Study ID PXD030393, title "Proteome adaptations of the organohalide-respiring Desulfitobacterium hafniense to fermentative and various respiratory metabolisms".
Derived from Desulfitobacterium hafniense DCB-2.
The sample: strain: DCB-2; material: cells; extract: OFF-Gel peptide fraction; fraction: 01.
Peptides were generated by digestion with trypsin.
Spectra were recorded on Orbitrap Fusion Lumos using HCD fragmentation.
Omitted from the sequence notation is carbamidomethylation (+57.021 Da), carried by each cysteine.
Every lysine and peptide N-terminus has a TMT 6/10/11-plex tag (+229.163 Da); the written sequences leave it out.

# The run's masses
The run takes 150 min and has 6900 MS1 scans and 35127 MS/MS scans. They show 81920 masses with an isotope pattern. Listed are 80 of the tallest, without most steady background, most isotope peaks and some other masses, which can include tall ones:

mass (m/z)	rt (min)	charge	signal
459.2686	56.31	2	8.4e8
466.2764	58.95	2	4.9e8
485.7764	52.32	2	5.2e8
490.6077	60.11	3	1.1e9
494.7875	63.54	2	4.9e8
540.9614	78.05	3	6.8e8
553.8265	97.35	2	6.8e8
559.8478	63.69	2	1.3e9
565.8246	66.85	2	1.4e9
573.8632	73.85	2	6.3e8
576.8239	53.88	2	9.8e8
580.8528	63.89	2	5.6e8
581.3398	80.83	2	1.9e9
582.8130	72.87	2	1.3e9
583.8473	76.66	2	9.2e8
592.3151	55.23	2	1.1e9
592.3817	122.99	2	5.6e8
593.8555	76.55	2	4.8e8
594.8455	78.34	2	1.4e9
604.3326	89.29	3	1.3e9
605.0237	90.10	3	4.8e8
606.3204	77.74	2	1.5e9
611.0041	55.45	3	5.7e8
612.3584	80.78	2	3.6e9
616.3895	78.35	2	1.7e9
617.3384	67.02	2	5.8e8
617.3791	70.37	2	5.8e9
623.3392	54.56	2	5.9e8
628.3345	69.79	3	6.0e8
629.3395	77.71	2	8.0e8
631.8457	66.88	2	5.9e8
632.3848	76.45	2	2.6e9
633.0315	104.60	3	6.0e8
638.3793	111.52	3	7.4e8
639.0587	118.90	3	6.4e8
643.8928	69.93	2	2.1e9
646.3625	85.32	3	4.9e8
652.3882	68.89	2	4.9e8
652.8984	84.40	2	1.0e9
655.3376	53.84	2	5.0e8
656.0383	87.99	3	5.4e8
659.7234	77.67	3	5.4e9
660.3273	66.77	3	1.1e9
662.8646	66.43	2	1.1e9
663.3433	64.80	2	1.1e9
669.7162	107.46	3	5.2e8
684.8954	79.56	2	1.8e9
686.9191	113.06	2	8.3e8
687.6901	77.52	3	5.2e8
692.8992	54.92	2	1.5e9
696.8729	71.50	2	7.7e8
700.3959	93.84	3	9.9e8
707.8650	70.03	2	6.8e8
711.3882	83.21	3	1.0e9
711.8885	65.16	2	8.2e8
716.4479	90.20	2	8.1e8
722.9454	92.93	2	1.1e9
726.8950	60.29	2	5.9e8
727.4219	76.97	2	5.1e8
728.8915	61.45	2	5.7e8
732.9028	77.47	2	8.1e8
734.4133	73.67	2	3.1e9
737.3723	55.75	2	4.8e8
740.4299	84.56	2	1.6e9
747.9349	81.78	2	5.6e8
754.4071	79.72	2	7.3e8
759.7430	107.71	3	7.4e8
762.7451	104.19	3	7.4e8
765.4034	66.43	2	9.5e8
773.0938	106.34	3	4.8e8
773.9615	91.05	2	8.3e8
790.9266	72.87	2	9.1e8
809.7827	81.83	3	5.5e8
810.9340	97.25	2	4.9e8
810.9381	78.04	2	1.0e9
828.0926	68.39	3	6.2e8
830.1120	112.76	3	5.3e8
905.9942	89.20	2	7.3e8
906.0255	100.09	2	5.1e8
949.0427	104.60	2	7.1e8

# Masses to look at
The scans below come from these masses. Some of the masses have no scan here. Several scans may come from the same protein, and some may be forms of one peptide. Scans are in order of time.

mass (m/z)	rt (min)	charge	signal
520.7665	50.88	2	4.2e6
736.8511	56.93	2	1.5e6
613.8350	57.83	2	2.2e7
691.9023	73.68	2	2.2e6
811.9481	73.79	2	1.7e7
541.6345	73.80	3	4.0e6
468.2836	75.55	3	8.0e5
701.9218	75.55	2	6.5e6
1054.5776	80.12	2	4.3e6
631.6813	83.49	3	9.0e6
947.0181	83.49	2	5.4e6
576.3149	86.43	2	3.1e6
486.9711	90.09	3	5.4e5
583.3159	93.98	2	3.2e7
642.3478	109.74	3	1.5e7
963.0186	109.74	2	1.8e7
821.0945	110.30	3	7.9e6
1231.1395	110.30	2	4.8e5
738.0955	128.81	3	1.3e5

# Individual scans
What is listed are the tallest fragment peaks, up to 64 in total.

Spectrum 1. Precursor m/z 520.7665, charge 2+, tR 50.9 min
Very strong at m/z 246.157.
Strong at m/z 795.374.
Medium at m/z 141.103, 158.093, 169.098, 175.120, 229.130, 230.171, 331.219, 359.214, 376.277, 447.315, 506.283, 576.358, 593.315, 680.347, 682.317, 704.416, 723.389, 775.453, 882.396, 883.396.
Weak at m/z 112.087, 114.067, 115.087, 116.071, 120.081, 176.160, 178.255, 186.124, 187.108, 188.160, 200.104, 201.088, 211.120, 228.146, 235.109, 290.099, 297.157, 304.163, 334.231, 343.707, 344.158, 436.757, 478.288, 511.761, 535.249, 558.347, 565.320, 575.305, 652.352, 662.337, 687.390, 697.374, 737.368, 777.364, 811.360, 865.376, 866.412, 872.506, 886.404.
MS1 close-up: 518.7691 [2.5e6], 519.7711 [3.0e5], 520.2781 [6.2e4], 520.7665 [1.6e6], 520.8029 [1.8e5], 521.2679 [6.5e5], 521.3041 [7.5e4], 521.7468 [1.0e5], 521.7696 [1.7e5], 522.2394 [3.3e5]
Identified fragments: 175.120 = y1, 246.157 = y2, 535.249 = y5, 682.317 = y6, 359.214 = b1, 506.283 = b2, 593.315 = b3, 680.347 = b4, 795.374 = b5, 866.412 = b6, 158.093 = y1-NH3, 228.146 = y2-H2O, 229.130 = y2-NH3, 344.158 = y3-NH3, 575.305 = b3-H2O, 662.337 = b4-H2O, 777.364 = b5-H2O, 331.219 = a1, 478.288 = a2, 565.320 = a3, 652.352 = a4, 511.761 = prec-H2O++, 235.109 = internal FS, 290.099 = internal SSD, 112.087 = immonium R-NH3, 120.081 = immonium F, 230.171 = whole tag
Putative IDs:
  EFSSDAR [99%]
Protein: Bifunctional purine biosynthesis protein PurH (purH, B8FP05)

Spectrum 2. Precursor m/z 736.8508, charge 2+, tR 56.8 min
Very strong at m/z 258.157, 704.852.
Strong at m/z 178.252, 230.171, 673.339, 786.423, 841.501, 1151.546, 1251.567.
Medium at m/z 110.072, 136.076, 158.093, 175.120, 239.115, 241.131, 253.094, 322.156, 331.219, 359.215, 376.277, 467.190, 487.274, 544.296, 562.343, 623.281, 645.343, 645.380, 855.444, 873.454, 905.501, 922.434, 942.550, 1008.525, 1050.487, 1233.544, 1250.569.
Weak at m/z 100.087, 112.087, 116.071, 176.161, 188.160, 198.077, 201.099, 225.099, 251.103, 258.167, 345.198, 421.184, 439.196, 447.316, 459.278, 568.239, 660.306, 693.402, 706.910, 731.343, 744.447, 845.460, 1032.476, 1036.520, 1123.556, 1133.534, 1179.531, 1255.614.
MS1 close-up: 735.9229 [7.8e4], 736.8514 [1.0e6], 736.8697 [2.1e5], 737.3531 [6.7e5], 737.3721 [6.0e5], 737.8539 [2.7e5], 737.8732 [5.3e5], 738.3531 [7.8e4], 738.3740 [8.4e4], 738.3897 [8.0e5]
Identified fragments: 175.120 = y1, 322.156 = y2, 359.215 = b1, 487.274 = b2, 544.296 = b3, 673.339 = b4, 786.423 = b5, 873.454 = b6, 1036.520 = b7, 1151.546 = b8, 158.093 = y1-NH3, 258.157 = y2-CH4SO, 623.281 = y5-CH4SO, 922.434 = y8-CH4SO, 1050.487 = y9-CH4SO, 855.444 = b6-H2O, 1133.534 = b8-H2O, 331.219 = a1, 459.278 = a2, 645.343 = a4, 845.460 = a6, 1008.525 = a7, 1123.556 = a8, 704.852 = prec-CH4SO++, 112.087 = immonium R-NH3, 136.076 = immonium Y, 230.171 = whole tag
Putative IDs:
  EQGEISYDM(+15.99)R [99%]
Protein: Bifunctional purine biosynthesis protein PurH (purH, B8FP05)

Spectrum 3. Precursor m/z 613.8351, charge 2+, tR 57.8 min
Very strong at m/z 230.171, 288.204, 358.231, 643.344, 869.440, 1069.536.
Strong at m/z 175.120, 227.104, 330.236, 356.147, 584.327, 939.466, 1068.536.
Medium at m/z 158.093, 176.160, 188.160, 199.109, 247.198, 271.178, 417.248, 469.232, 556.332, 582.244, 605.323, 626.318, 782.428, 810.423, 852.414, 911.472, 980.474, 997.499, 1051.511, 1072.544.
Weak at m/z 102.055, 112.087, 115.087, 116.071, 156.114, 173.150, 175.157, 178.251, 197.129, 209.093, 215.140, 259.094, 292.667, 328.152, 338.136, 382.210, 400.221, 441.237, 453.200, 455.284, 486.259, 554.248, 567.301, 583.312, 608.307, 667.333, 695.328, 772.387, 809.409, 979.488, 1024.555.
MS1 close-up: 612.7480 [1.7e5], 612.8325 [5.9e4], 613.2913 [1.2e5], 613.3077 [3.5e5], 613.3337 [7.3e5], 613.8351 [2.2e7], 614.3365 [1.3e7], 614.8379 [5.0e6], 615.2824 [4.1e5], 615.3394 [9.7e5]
Identified fragments: 175.120 = y1, 288.204 = y2, 417.248 = y3, 643.344 = y5, 772.387 = y6, 869.440 = y7, 358.231 = b1, 455.284 = b2, 584.327 = b3, 810.423 = b5, 939.466 = b6, 158.093 = y1-NH3, 271.178 = y2-NH3, 400.221 = y3-NH3, 626.318 = y5-NH3, 852.414 = y7-NH3, 567.301 = b3-NH3, 330.236 = a1, 556.332 = a3, 782.428 = a5, 911.472 = a6, 605.323 = prec-NH3++, 199.109 = internal PE-CO, 209.093 = internal PE-H2O, 227.104 = internal PE, 259.094 = internal EE, 338.136 = internal EPE-H2O, 356.147 = internal EPE, 453.200 = internal PEPE, 469.232 = internal PEEL, 582.244 = internal PEPEE, 695.328 = internal PEPEEL, 102.055 = immonium E, 112.087 = immonium R-NH3, 230.171 = whole tag
Putative IDs:
  QPEPEELR [99%]
Protein: Bifunctional purine biosynthesis protein PurH (purH, B8FP05)

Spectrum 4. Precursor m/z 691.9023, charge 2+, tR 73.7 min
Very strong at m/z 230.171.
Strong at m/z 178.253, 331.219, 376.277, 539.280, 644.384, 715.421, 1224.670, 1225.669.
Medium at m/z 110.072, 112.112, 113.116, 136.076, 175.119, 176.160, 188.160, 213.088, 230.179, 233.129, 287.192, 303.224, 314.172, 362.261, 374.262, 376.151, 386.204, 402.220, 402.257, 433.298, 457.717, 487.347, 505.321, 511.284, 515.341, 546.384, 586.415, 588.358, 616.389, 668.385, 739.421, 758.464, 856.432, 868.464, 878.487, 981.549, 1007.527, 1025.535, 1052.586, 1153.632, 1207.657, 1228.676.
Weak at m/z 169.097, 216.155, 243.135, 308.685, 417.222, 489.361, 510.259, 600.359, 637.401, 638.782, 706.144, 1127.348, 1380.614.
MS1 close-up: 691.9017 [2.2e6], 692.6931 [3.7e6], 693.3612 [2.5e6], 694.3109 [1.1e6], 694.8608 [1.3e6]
Identified fragments: 376.277 = y1, 505.321 = y2, 668.385 = y3, 739.421 = y4, 868.464 = y5, 981.549 = y6, 1052.586 = y7, 331.219 = b1, 402.257 = b2, 515.341 = b3, 644.384 = b4, 715.421 = b5, 878.487 = b6, 1007.527 = b7, 303.224 = a1, 374.262 = a2, 487.347 = a3, 616.389 = a4, 314.172 = internal ALE, 136.076 = immonium Y, 230.171 = whole tag
Putative IDs:
  TALEAYEK [99%]
Protein: Bifunctional purine biosynthesis protein PurH (purH, B8FP05)

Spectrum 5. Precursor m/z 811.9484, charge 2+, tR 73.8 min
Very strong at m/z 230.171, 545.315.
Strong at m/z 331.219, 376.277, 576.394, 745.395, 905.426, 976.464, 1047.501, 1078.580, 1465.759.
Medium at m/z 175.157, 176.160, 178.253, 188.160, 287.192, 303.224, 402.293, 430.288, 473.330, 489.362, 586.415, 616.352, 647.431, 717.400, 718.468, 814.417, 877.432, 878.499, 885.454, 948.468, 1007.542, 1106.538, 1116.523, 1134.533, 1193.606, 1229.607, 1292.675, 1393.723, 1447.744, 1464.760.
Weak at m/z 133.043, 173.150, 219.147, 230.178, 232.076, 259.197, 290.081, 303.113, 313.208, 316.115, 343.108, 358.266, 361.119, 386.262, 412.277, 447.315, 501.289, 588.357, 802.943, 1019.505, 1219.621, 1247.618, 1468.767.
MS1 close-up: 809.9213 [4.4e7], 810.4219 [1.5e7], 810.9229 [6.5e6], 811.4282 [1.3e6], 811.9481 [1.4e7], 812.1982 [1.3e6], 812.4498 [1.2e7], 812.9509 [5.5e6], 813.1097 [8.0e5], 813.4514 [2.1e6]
Identified fragments: 376.277 = y1, 489.362 = y2, 576.394 = y3, 647.431 = y4, 718.468 = y5, 878.499 = y6, 1007.542 = y7, 1078.580 = y8, 1193.606 = y9, 1292.675 = y10, 331.219 = b1, 430.288 = b2, 545.315 = b3, 616.352 = b4, 745.395 = b5, 905.426 = b6, 976.464 = b7, 1047.501 = b8, 1134.533 = b9, 1247.618 = b10, 358.266 = y1-H2O, 412.277 = b2-H2O, 1116.523 = b9-H2O, 1229.607 = b10-H2O, 303.224 = a1, 402.293 = a2, 588.357 = a4, 717.400 = a5, 877.432 = a6, 948.468 = a7, 1019.505 = a8, 1106.538 = a9, 1219.621 = a10, 802.943 = prec-H2O++, 232.076 = internal CA, 290.081 = internal EC, 303.113 = internal CAA, 316.115 = internal DAE, 343.108 = internal AEC-H2O, 361.119 = internal AEC, 133.043 = immonium C(cam), 230.171 = whole tag
Putative IDs:
  TVDAECAASLK [99%]
Protein: Bifunctional purine biosynthesis protein PurH (purH, B8FP05)

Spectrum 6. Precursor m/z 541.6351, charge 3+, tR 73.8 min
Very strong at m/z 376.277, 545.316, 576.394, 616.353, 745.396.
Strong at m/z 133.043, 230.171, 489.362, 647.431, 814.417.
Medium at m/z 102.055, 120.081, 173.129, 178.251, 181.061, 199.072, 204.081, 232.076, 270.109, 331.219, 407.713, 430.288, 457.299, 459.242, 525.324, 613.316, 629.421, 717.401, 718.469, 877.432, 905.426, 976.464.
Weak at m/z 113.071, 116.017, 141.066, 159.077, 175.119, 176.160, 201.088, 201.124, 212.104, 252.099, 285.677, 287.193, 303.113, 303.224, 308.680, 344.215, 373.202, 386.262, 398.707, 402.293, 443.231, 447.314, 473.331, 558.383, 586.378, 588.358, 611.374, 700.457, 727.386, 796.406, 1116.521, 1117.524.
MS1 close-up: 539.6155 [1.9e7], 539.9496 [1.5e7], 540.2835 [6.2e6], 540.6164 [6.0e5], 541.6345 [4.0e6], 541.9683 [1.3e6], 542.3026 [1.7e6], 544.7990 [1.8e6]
The same neutral mass as scan 5, in a different charge state and at about the same time. Recurring here: that scan's b5, b6, b7, y1, y2, y3, y4 and y5.
Identified fragments: 376.277 = y1, 489.362 = y2, 576.394 = y3, 647.431 = y4, 718.469 = y5, 331.219 = b1, 430.288 = b2, 545.316 = b3, 616.353 = b4, 745.396 = b5, 905.426 = b6, 976.464 = b7, 558.383 = y3-H2O, 629.421 = y4-H2O, 700.457 = y5-H2O, 727.386 = b5-H2O, 1116.521 = b9-H2O, 303.224 = a1, 402.293 = a2, 588.358 = a4, 717.401 = a5, 877.432 = a6, 141.066 = internal AS-H2O, 159.077 = internal AS, 173.129 = internal SL-CO, 201.088 = internal AE, 201.124 = internal SL, 204.081 = internal CA-CO, 232.076 = internal CA, 303.113 = internal CAA, 102.055 = immonium E, 133.043 = immonium C(cam), 230.171 = whole tag, 1117.524 = b9-H2O M+1
Putative IDs:
  TVDAECAASLK [99%]
Protein: Bifunctional purine biosynthesis protein PurH (purH, B8FP05)

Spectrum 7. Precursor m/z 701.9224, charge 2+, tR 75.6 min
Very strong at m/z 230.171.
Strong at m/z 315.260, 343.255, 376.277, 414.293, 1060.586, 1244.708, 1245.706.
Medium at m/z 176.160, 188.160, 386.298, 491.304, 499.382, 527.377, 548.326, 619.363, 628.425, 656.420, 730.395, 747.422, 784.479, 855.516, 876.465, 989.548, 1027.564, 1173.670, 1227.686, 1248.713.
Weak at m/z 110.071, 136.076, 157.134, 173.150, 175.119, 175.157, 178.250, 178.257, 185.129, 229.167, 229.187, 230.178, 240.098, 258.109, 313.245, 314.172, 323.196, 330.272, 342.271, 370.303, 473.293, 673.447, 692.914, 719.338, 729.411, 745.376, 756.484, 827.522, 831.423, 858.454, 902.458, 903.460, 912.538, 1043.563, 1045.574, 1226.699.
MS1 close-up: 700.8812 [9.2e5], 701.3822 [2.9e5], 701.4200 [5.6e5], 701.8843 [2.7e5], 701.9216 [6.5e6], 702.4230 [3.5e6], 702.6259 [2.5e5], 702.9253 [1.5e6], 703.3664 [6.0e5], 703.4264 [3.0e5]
Identified fragments: 376.277 = y1, 491.304 = y2, 548.326 = y3, 619.363 = y4, 747.422 = y5, 876.465 = y6, 989.548 = y7, 1060.586 = y8, 343.255 = b1, 414.293 = b2, 527.377 = b3, 656.420 = b4, 784.479 = b5, 855.516 = b6, 912.538 = b7, 1027.564 = b8, 473.293 = y2-H2O, 729.411 = y5-H2O, 730.395 = y5-NH3, 858.454 = y6-H2O, 1043.563 = y8-NH3, 315.260 = a1, 386.298 = a2, 499.382 = a3, 628.425 = a4, 756.484 = a5, 827.522 = a6, 692.914 = prec-H2O++, 157.134 = internal AL-CO, 185.129 = internal AL, 240.098 = internal EQ-H2O, 258.109 = internal EQ, 314.172 = internal ALE, 230.171 = whole tag
Putative IDs:
  IALEQAGDK [99%]
Protein: Bifunctional purine biosynthesis protein PurH (purH, B8FP05)

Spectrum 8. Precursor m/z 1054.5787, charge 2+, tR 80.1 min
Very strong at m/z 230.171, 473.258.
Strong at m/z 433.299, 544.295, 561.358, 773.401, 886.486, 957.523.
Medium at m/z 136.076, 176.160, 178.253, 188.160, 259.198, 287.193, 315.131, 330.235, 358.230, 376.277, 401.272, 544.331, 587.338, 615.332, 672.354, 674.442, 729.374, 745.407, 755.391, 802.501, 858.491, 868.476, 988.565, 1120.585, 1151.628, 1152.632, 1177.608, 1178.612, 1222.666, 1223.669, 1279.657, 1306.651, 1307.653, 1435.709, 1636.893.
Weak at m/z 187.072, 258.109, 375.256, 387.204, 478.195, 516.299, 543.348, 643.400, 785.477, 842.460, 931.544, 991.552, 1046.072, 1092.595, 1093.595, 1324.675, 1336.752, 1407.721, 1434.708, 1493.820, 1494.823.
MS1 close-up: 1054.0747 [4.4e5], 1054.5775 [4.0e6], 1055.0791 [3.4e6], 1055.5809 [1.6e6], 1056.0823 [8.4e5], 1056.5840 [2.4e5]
Identified fragments: 376.277 = y1, 433.299 = y2, 561.358 = y3, 674.442 = y4, 802.501 = y5, 931.544 = y6, 988.565 = y7, 1151.628 = y8, 1222.666 = y9, 1493.820 = y12, 287.193 = b1, 358.230 = b2, 473.258 = b3, 544.295 = b4, 615.332 = b5, 672.354 = b6, 773.401 = b7, 886.486 = b8, 957.523 = b9, 1120.585 = b10, 1177.608 = b11, 1306.651 = b12, 1434.708 = b13, 543.348 = y3-H2O, 544.331 = y3-NH3, 785.477 = y5-NH3, 755.391 = b7-H2O, 868.476 = b8-H2O, 259.198 = a1, 330.235 = a2, 516.299 = a4, 587.338 = a5, 745.407 = a7, 858.491 = a8, 1092.595 = a10, 1046.072 = prec-NH3++, 187.072 = internal AD, 258.109 = internal EQ, 315.131 = internal GEQ, 478.195 = internal YGEQ, 136.076 = immonium Y, 230.171 = whole tag, 1093.595 = a10 M+1, 1152.632 = y8 M+1, 1178.612 = b11 M+1, 1494.823 = y12 M+1
Putative IDs:
  GADAAGTLAYGEQIQGK [99%]
Protein: Bifunctional purine biosynthesis protein PurH (purH, B8FP05)

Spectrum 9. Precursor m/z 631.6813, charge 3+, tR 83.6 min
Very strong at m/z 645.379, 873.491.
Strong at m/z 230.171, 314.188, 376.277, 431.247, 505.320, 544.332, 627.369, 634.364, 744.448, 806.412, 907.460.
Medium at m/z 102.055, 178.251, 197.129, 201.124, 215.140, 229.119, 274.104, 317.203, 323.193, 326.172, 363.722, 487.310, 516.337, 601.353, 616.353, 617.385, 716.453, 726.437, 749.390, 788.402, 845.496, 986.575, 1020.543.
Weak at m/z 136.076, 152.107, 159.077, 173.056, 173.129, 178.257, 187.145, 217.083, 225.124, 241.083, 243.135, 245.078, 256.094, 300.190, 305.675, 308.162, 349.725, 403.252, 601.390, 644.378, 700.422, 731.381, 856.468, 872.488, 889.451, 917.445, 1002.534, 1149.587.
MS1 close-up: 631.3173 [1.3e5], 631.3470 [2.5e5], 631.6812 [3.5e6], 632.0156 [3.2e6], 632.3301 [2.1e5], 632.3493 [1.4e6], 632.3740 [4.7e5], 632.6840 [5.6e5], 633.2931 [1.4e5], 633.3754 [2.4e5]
Identified fragments: 376.277 = y1, 505.320 = y2, 634.364 = y3, 749.390 = y4, 806.412 = y5, 907.460 = y6, 1020.543 = y7, 1149.587 = y8, 317.203 = b1, 431.247 = b2, 544.332 = b3, 645.379 = b4, 744.448 = b5, 873.491 = b6, 986.575 = b7, 487.310 = y2-H2O, 616.353 = y3-H2O, 731.381 = y4-H2O, 788.402 = y5-H2O, 889.451 = y6-H2O, 1002.534 = y7-H2O, 627.369 = b4-H2O, 726.437 = b5-H2O, 856.468 = b6-NH3, 403.252 = a2, 516.337 = a3, 617.385 = a4, 716.453 = a5, 845.496 = a6, 159.077 = internal TG, 173.056 = internal GD, 173.129 = internal TV-CO, 187.145 = internal LT-CO, 197.129 = internal LT-H2O, 201.124 = internal TV, 215.140 = internal LT, 217.083 = internal DE-CO, 225.124 = internal EL-H2O, 229.119 = internal VE, 243.135 = internal EL, 245.078 = internal DE, 256.094 = internal TGD-H2O, 274.104 = internal TGD, 102.055 = immonium E, 230.171 = whole tag
Putative IDs:
  SNLTVELTGDEEK [99%]
Protein: Acetolactate synthase small subunit (Dhaf_2483, B8FU97)

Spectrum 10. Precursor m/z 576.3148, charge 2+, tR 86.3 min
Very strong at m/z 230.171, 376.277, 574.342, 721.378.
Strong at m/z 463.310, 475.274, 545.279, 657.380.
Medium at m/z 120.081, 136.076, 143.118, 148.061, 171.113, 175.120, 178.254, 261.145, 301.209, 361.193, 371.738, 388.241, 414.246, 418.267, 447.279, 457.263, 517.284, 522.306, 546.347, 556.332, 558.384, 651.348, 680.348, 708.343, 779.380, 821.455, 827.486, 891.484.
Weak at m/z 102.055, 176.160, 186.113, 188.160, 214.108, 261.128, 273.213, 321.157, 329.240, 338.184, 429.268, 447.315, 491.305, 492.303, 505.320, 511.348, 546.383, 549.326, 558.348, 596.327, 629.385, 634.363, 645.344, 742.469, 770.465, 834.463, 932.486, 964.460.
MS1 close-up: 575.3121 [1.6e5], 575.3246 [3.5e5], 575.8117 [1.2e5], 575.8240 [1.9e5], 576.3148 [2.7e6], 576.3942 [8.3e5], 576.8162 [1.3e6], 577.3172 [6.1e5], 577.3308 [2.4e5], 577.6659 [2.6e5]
Identified fragments: 148.061 = y1, 261.145 = y2, 301.209 = b1, 388.241 = b2, 475.274 = b3, 574.342 = b4, 721.378 = b5, 834.463 = b6, 891.484 = b7, 457.263 = b3-H2O, 556.332 = b4-H2O, 657.380 = b5-CH4SO, 770.465 = b6-CH4SO, 827.486 = b7-CH4SO, 273.213 = a1, 447.279 = a3, 546.347 = a4, 102.055 = immonium E, 230.171 = whole tag
Putative IDs:
  ASSVM(+15.99)IGLE [99%]
Protein: TOBE domain protein (Dhaf_0872, B8FX49)

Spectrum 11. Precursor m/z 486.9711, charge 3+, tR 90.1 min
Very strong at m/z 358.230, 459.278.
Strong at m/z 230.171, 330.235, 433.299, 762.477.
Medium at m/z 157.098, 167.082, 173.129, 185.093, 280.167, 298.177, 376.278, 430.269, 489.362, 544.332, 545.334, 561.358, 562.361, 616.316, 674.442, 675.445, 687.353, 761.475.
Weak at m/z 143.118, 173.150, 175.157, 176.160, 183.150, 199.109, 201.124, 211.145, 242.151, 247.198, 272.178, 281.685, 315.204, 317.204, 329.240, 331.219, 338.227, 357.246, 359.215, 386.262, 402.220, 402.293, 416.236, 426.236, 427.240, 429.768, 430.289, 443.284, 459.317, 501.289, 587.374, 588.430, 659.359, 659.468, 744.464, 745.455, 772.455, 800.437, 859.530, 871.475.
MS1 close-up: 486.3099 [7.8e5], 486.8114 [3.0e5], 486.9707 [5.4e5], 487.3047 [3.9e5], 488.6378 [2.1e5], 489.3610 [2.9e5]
Identified fragments: 376.278 = y1, 489.362 = y2, 588.430 = y3, 659.468 = y4, 330.235 = y4++, 329.240 = b1, 386.262 = b2, 501.289 = b3, 616.316 = b4, 687.353 = b5, 800.437 = b6, 871.475 = b7, 659.359 = a5, 230.171 = whole tag
Putative IDs:
  VGDDAIAVIK [90%]
Protein: TOBE domain protein (Dhaf_0872, B8FX49)

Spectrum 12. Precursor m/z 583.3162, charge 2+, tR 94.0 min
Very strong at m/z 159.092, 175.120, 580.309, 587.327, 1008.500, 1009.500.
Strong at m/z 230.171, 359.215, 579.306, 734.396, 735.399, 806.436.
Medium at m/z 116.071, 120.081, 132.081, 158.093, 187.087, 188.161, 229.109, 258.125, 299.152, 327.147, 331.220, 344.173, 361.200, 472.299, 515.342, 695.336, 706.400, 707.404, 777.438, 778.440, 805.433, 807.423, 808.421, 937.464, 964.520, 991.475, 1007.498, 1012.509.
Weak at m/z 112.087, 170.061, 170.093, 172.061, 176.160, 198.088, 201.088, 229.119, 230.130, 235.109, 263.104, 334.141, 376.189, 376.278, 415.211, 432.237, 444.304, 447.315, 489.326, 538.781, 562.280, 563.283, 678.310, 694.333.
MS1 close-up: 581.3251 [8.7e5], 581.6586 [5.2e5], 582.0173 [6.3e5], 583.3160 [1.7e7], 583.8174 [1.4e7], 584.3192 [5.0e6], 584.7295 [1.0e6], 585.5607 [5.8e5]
Identified fragments: 175.120 = y1, 361.200 = y2, 432.237 = y3, 579.306 = y4, 694.333 = y5, 807.423 = y6, 359.215 = b1, 472.299 = b2, 587.327 = b3, 734.396 = b4, 805.433 = b5, 158.093 = y1-NH3, 344.173 = y2-NH3, 415.211 = y3-NH3, 562.280 = y4-NH3, 331.220 = a1, 444.304 = a2, 706.400 = a4, 777.438 = a5, 229.119 = internal LD, 230.130 = internal AW-CO, 235.109 = internal DF-CO, 258.125 = internal AW, 263.104 = internal DF, 334.141 = internal DFA, 376.189 = internal LDF, 112.087 = immonium R-NH3, 120.081 = immonium F, 159.092 = immonium W, 230.171 = whole tag
Putative IDs:
  ELDFAWR [99%]
Protein: Bifunctional purine biosynthesis protein PurH (purH, B8FP05)

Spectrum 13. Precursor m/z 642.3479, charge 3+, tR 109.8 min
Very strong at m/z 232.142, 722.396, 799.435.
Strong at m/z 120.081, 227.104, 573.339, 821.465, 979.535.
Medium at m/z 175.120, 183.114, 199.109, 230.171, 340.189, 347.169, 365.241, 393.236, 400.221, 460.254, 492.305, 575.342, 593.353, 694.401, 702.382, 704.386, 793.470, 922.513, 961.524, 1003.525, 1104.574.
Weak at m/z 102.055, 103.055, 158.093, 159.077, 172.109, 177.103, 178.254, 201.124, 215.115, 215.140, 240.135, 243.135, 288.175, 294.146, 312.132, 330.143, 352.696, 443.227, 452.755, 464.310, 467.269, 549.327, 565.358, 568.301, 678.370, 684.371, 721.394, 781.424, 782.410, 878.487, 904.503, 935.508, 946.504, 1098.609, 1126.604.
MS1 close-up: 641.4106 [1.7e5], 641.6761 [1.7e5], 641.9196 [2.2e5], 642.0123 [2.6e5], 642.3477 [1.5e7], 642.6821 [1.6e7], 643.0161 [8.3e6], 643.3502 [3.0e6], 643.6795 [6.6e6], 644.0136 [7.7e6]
Identified fragments: 175.120 = y1, 232.142 = y2, 347.169 = y3, 460.254 = y4, 573.339 = y5, 702.382 = y6, 799.435 = y7, 400.221 = y7++, 946.504 = y8, 1003.525 = y9, 1104.574 = y10, 393.236 = b1, 492.305 = b2, 593.353 = b3, 722.396 = b4, 821.465 = b5, 922.513 = b6, 979.535 = b7, 1126.604 = b8, 158.093 = y1-NH3, 215.115 = y2-NH3, 330.143 = y3-NH3, 443.227 = y4-NH3, 684.371 = y6-H2O, 781.424 = y7-H2O, 782.410 = y7-NH3, 575.342 = b3-H2O, 704.386 = b4-H2O, 904.503 = b6-H2O, 961.524 = b7-H2O, 365.241 = a1, 464.310 = a2, 565.358 = a3, 694.401 = a4, 793.470 = a5, 1098.609 = a8, 159.077 = internal TG, 183.114 = internal VT-H2O, 199.109 = internal PE-CO, 201.124 = internal VT, 215.140 = internal EI-CO, 227.104 = internal PE, 243.135 = internal EI, 340.189 = internal PEI, 568.301 = internal PEILD, 102.055 = immonium E, 120.081 = immonium F, 230.171 = whole tag
Putative IDs:
  YVTEVTGFPEILDGR [99%]
Protein: Bifunctional purine biosynthesis protein PurH (purH, B8FP05)

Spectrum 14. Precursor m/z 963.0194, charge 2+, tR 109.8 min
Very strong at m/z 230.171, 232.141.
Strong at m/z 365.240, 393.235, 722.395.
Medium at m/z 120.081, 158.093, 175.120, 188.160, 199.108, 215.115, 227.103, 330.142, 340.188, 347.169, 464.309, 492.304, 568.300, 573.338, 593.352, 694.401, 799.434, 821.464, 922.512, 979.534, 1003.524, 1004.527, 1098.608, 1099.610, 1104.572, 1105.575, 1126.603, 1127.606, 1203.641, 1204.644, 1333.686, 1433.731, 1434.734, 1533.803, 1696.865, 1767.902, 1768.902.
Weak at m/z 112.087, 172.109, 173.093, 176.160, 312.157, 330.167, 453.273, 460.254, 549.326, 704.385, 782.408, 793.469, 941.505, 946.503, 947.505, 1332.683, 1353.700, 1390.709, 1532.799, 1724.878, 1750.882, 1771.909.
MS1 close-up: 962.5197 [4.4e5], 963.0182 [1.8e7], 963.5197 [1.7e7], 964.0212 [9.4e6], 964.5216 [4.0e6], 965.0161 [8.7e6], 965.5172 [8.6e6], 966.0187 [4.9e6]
Same neutral mass as scan 13, in a different charge state and at about the same time. Shared peaks include scan 13's y2, y3, y4, y5, y7, y8, y9 and y10.
Identified fragments: 175.120 = y1, 232.141 = y2, 347.169 = y3, 460.254 = y4, 573.338 = y5, 799.434 = y7, 946.503 = y8, 1003.524 = y9, 1104.572 = y10, 1203.641 = y11, 1332.683 = y12, 1433.731 = y13, 1532.799 = y14, 393.235 = b1, 492.304 = b2, 593.352 = b3, 722.395 = b4, 821.464 = b5, 922.512 = b6, 979.534 = b7, 1126.603 = b8, 158.093 = y1-NH3, 215.115 = y2-NH3, 330.142 = y3-NH3, 782.408 = y7-NH3, 704.385 = b4-H2O, 365.240 = a1, 464.309 = a2, 694.401 = a4, 793.469 = a5, 1098.608 = a8, 199.108 = internal PE-CO, 227.103 = internal PE, 312.157 = internal VTE-H2O, 330.167 = internal VTE, 340.188 = internal PEI, 453.273 = internal PEIL, 568.300 = internal PEILD, 112.087 = immonium R-NH3, 120.081 = immonium F, 230.171 = whole tag, 947.505 = y8 M+1, 1004.527 = y9 M+1, 1099.610 = a8 M+1, 1105.575 = y10 M+1, 1127.606 = b8 M+1
Putative IDs:
  YVTEVTGFPEILDGR [99%]
Protein: Bifunctional purine biosynthesis protein PurH (purH, B8FP05)

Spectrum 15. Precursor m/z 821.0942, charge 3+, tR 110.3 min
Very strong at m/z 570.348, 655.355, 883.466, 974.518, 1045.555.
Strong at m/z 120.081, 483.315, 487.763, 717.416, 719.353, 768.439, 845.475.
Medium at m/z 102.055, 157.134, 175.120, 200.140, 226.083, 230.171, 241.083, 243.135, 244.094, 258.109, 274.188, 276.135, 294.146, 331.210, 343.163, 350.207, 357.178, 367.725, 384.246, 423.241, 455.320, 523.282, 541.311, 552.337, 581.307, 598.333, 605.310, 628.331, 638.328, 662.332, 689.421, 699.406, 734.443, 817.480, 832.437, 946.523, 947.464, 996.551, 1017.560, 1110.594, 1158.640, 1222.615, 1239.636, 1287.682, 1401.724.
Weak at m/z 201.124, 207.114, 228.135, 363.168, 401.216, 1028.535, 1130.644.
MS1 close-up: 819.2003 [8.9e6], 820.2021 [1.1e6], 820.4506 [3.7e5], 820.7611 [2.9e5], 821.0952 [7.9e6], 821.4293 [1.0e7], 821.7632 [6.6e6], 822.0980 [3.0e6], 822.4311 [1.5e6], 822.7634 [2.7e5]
Identified fragments: 175.120 = y1, 274.188 = y2, 605.310 = y5, 662.332 = y6, 719.353 = y7, 832.437 = y8, 947.464 = y9, 384.246 = b2, 483.315 = b3, 570.348 = b4, 717.416 = b5, 845.475 = b6, 974.518 = b7, 1045.555 = b8, 1158.640 = b9, 1287.682 = b10, 1401.724 = b11, 541.311 = y5-CH4SO, 598.333 = y6-CH4SO, 655.355 = y7-CH4SO, 768.439 = y8-CH4SO, 883.466 = y9-CH4SO, 996.551 = y10-CH4SO, 1110.594 = y11-CH4SO, 1239.636 = y12-CH4SO, 552.337 = b4-H2O, 699.406 = b5-H2O, 1028.535 = b8-NH3, 455.320 = a3, 689.421 = a5, 817.480 = a6, 946.523 = a7, 1017.560 = a8, 1130.644 = a9, 200.140 = internal NI-CO, 226.083 = internal EN-H2O, 228.135 = internal NI, 243.135 = internal IE, 244.094 = internal EN, 258.109 = internal QE, 276.135 = internal FQ, 343.163 = internal NID, 357.178 = internal IEN, 363.168 = internal SFQ, 102.055 = immonium E, 120.081 = immonium F, 230.171 = whole tag
Putative IDs:
  PGVSFQEAIENIDIGGPSM(+15.99)VR [85%]
  PGVSFQEAIENIDIGGP(+15.99)SMVR [10%]
The fragments leave the site open.
Protein: Bifunctional purine biosynthesis protein PurH (purH, B8FP05)

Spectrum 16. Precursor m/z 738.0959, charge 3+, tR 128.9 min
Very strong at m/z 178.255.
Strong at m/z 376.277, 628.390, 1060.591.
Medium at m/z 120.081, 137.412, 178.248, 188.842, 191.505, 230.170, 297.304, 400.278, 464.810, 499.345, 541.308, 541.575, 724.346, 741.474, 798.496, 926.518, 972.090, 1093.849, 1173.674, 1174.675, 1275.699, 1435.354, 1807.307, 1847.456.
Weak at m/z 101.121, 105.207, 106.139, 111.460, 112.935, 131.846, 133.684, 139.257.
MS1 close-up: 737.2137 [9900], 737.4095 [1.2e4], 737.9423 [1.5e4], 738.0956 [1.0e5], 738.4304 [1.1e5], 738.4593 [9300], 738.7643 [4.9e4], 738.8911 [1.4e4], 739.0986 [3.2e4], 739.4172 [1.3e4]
Identified fragments: 376.277 = y1, 926.518 = y7, 400.278 = b2, 499.345 = b3, 628.390 = b4, 741.474 = b5, 798.496 = b6, 1060.591 = b8, 1173.674 = b9, 120.081 = immonium F, 230.170 = whole tag, 1174.675 = b9 M+1
Putative IDs:
  GLVELGFDLISTGGTFK [99%]
Protein: Bifunctional purine biosynthesis protein PurH (purH, B8FP05)

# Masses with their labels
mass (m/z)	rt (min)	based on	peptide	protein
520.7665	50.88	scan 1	EFSSDAR	purH
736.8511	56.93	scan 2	EQGEISYDM(+15.99)R	purH
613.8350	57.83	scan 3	QPEPEELR	purH
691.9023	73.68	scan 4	TALEAYEK	purH
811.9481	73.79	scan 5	TVDAECAASLK	purH
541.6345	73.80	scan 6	TVDAECAASLK	purH
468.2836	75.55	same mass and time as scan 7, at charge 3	IALEQAGDK	purH
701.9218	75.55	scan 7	IALEQAGDK	purH
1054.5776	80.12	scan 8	GADAAGTLAYGEQIQGK	purH
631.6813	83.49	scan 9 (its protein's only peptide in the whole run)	SNLTVELTGDEEK	Acetolactate synthase small subunit (B8FU97) (rests on one peptide)
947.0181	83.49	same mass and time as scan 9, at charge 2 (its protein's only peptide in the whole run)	SNLTVELTGDEEK	Acetolactate synthase small subunit (B8FU97) (rests on one peptide)
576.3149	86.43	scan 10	ASSVM(+15.99)IGLE	TOBE domain protein (B8FX49)
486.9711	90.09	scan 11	VGDDAIAVIK	TOBE domain protein (B8FX49)
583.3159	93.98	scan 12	ELDFAWR	purH
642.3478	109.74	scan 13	YVTEVTGFPEILDGR	purH
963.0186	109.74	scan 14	YVTEVTGFPEILDGR	purH
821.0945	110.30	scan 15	PGVSFQEAIENIDIGGPSM(+15.99)VR (site uncertain)	purH
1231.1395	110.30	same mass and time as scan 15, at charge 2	PGVSFQEAIENIDIGGPSM(+15.99)VR (site uncertain)	purH
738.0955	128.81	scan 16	GLVELGFDLISTGGTFK	purH

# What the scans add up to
- Scans 1, 2, 3, 4, 5, 6, 7, 8, 12, 13, 14, 15 and 16: 11 peptides of Bifunctional purine biosynthesis protein PurH (purH, B8FP05). These scans cover residues 21-37, 48-62, 111-131, 158-167, 234-250, 291-298, 317-327, 338-344, 400-414 and 448-456 of its 518 residues.
- Scans 10 and 11: 2 peptides of TOBE domain protein (Dhaf_0872, B8FX49). These scans cover residues 50-68 of its 68 residues.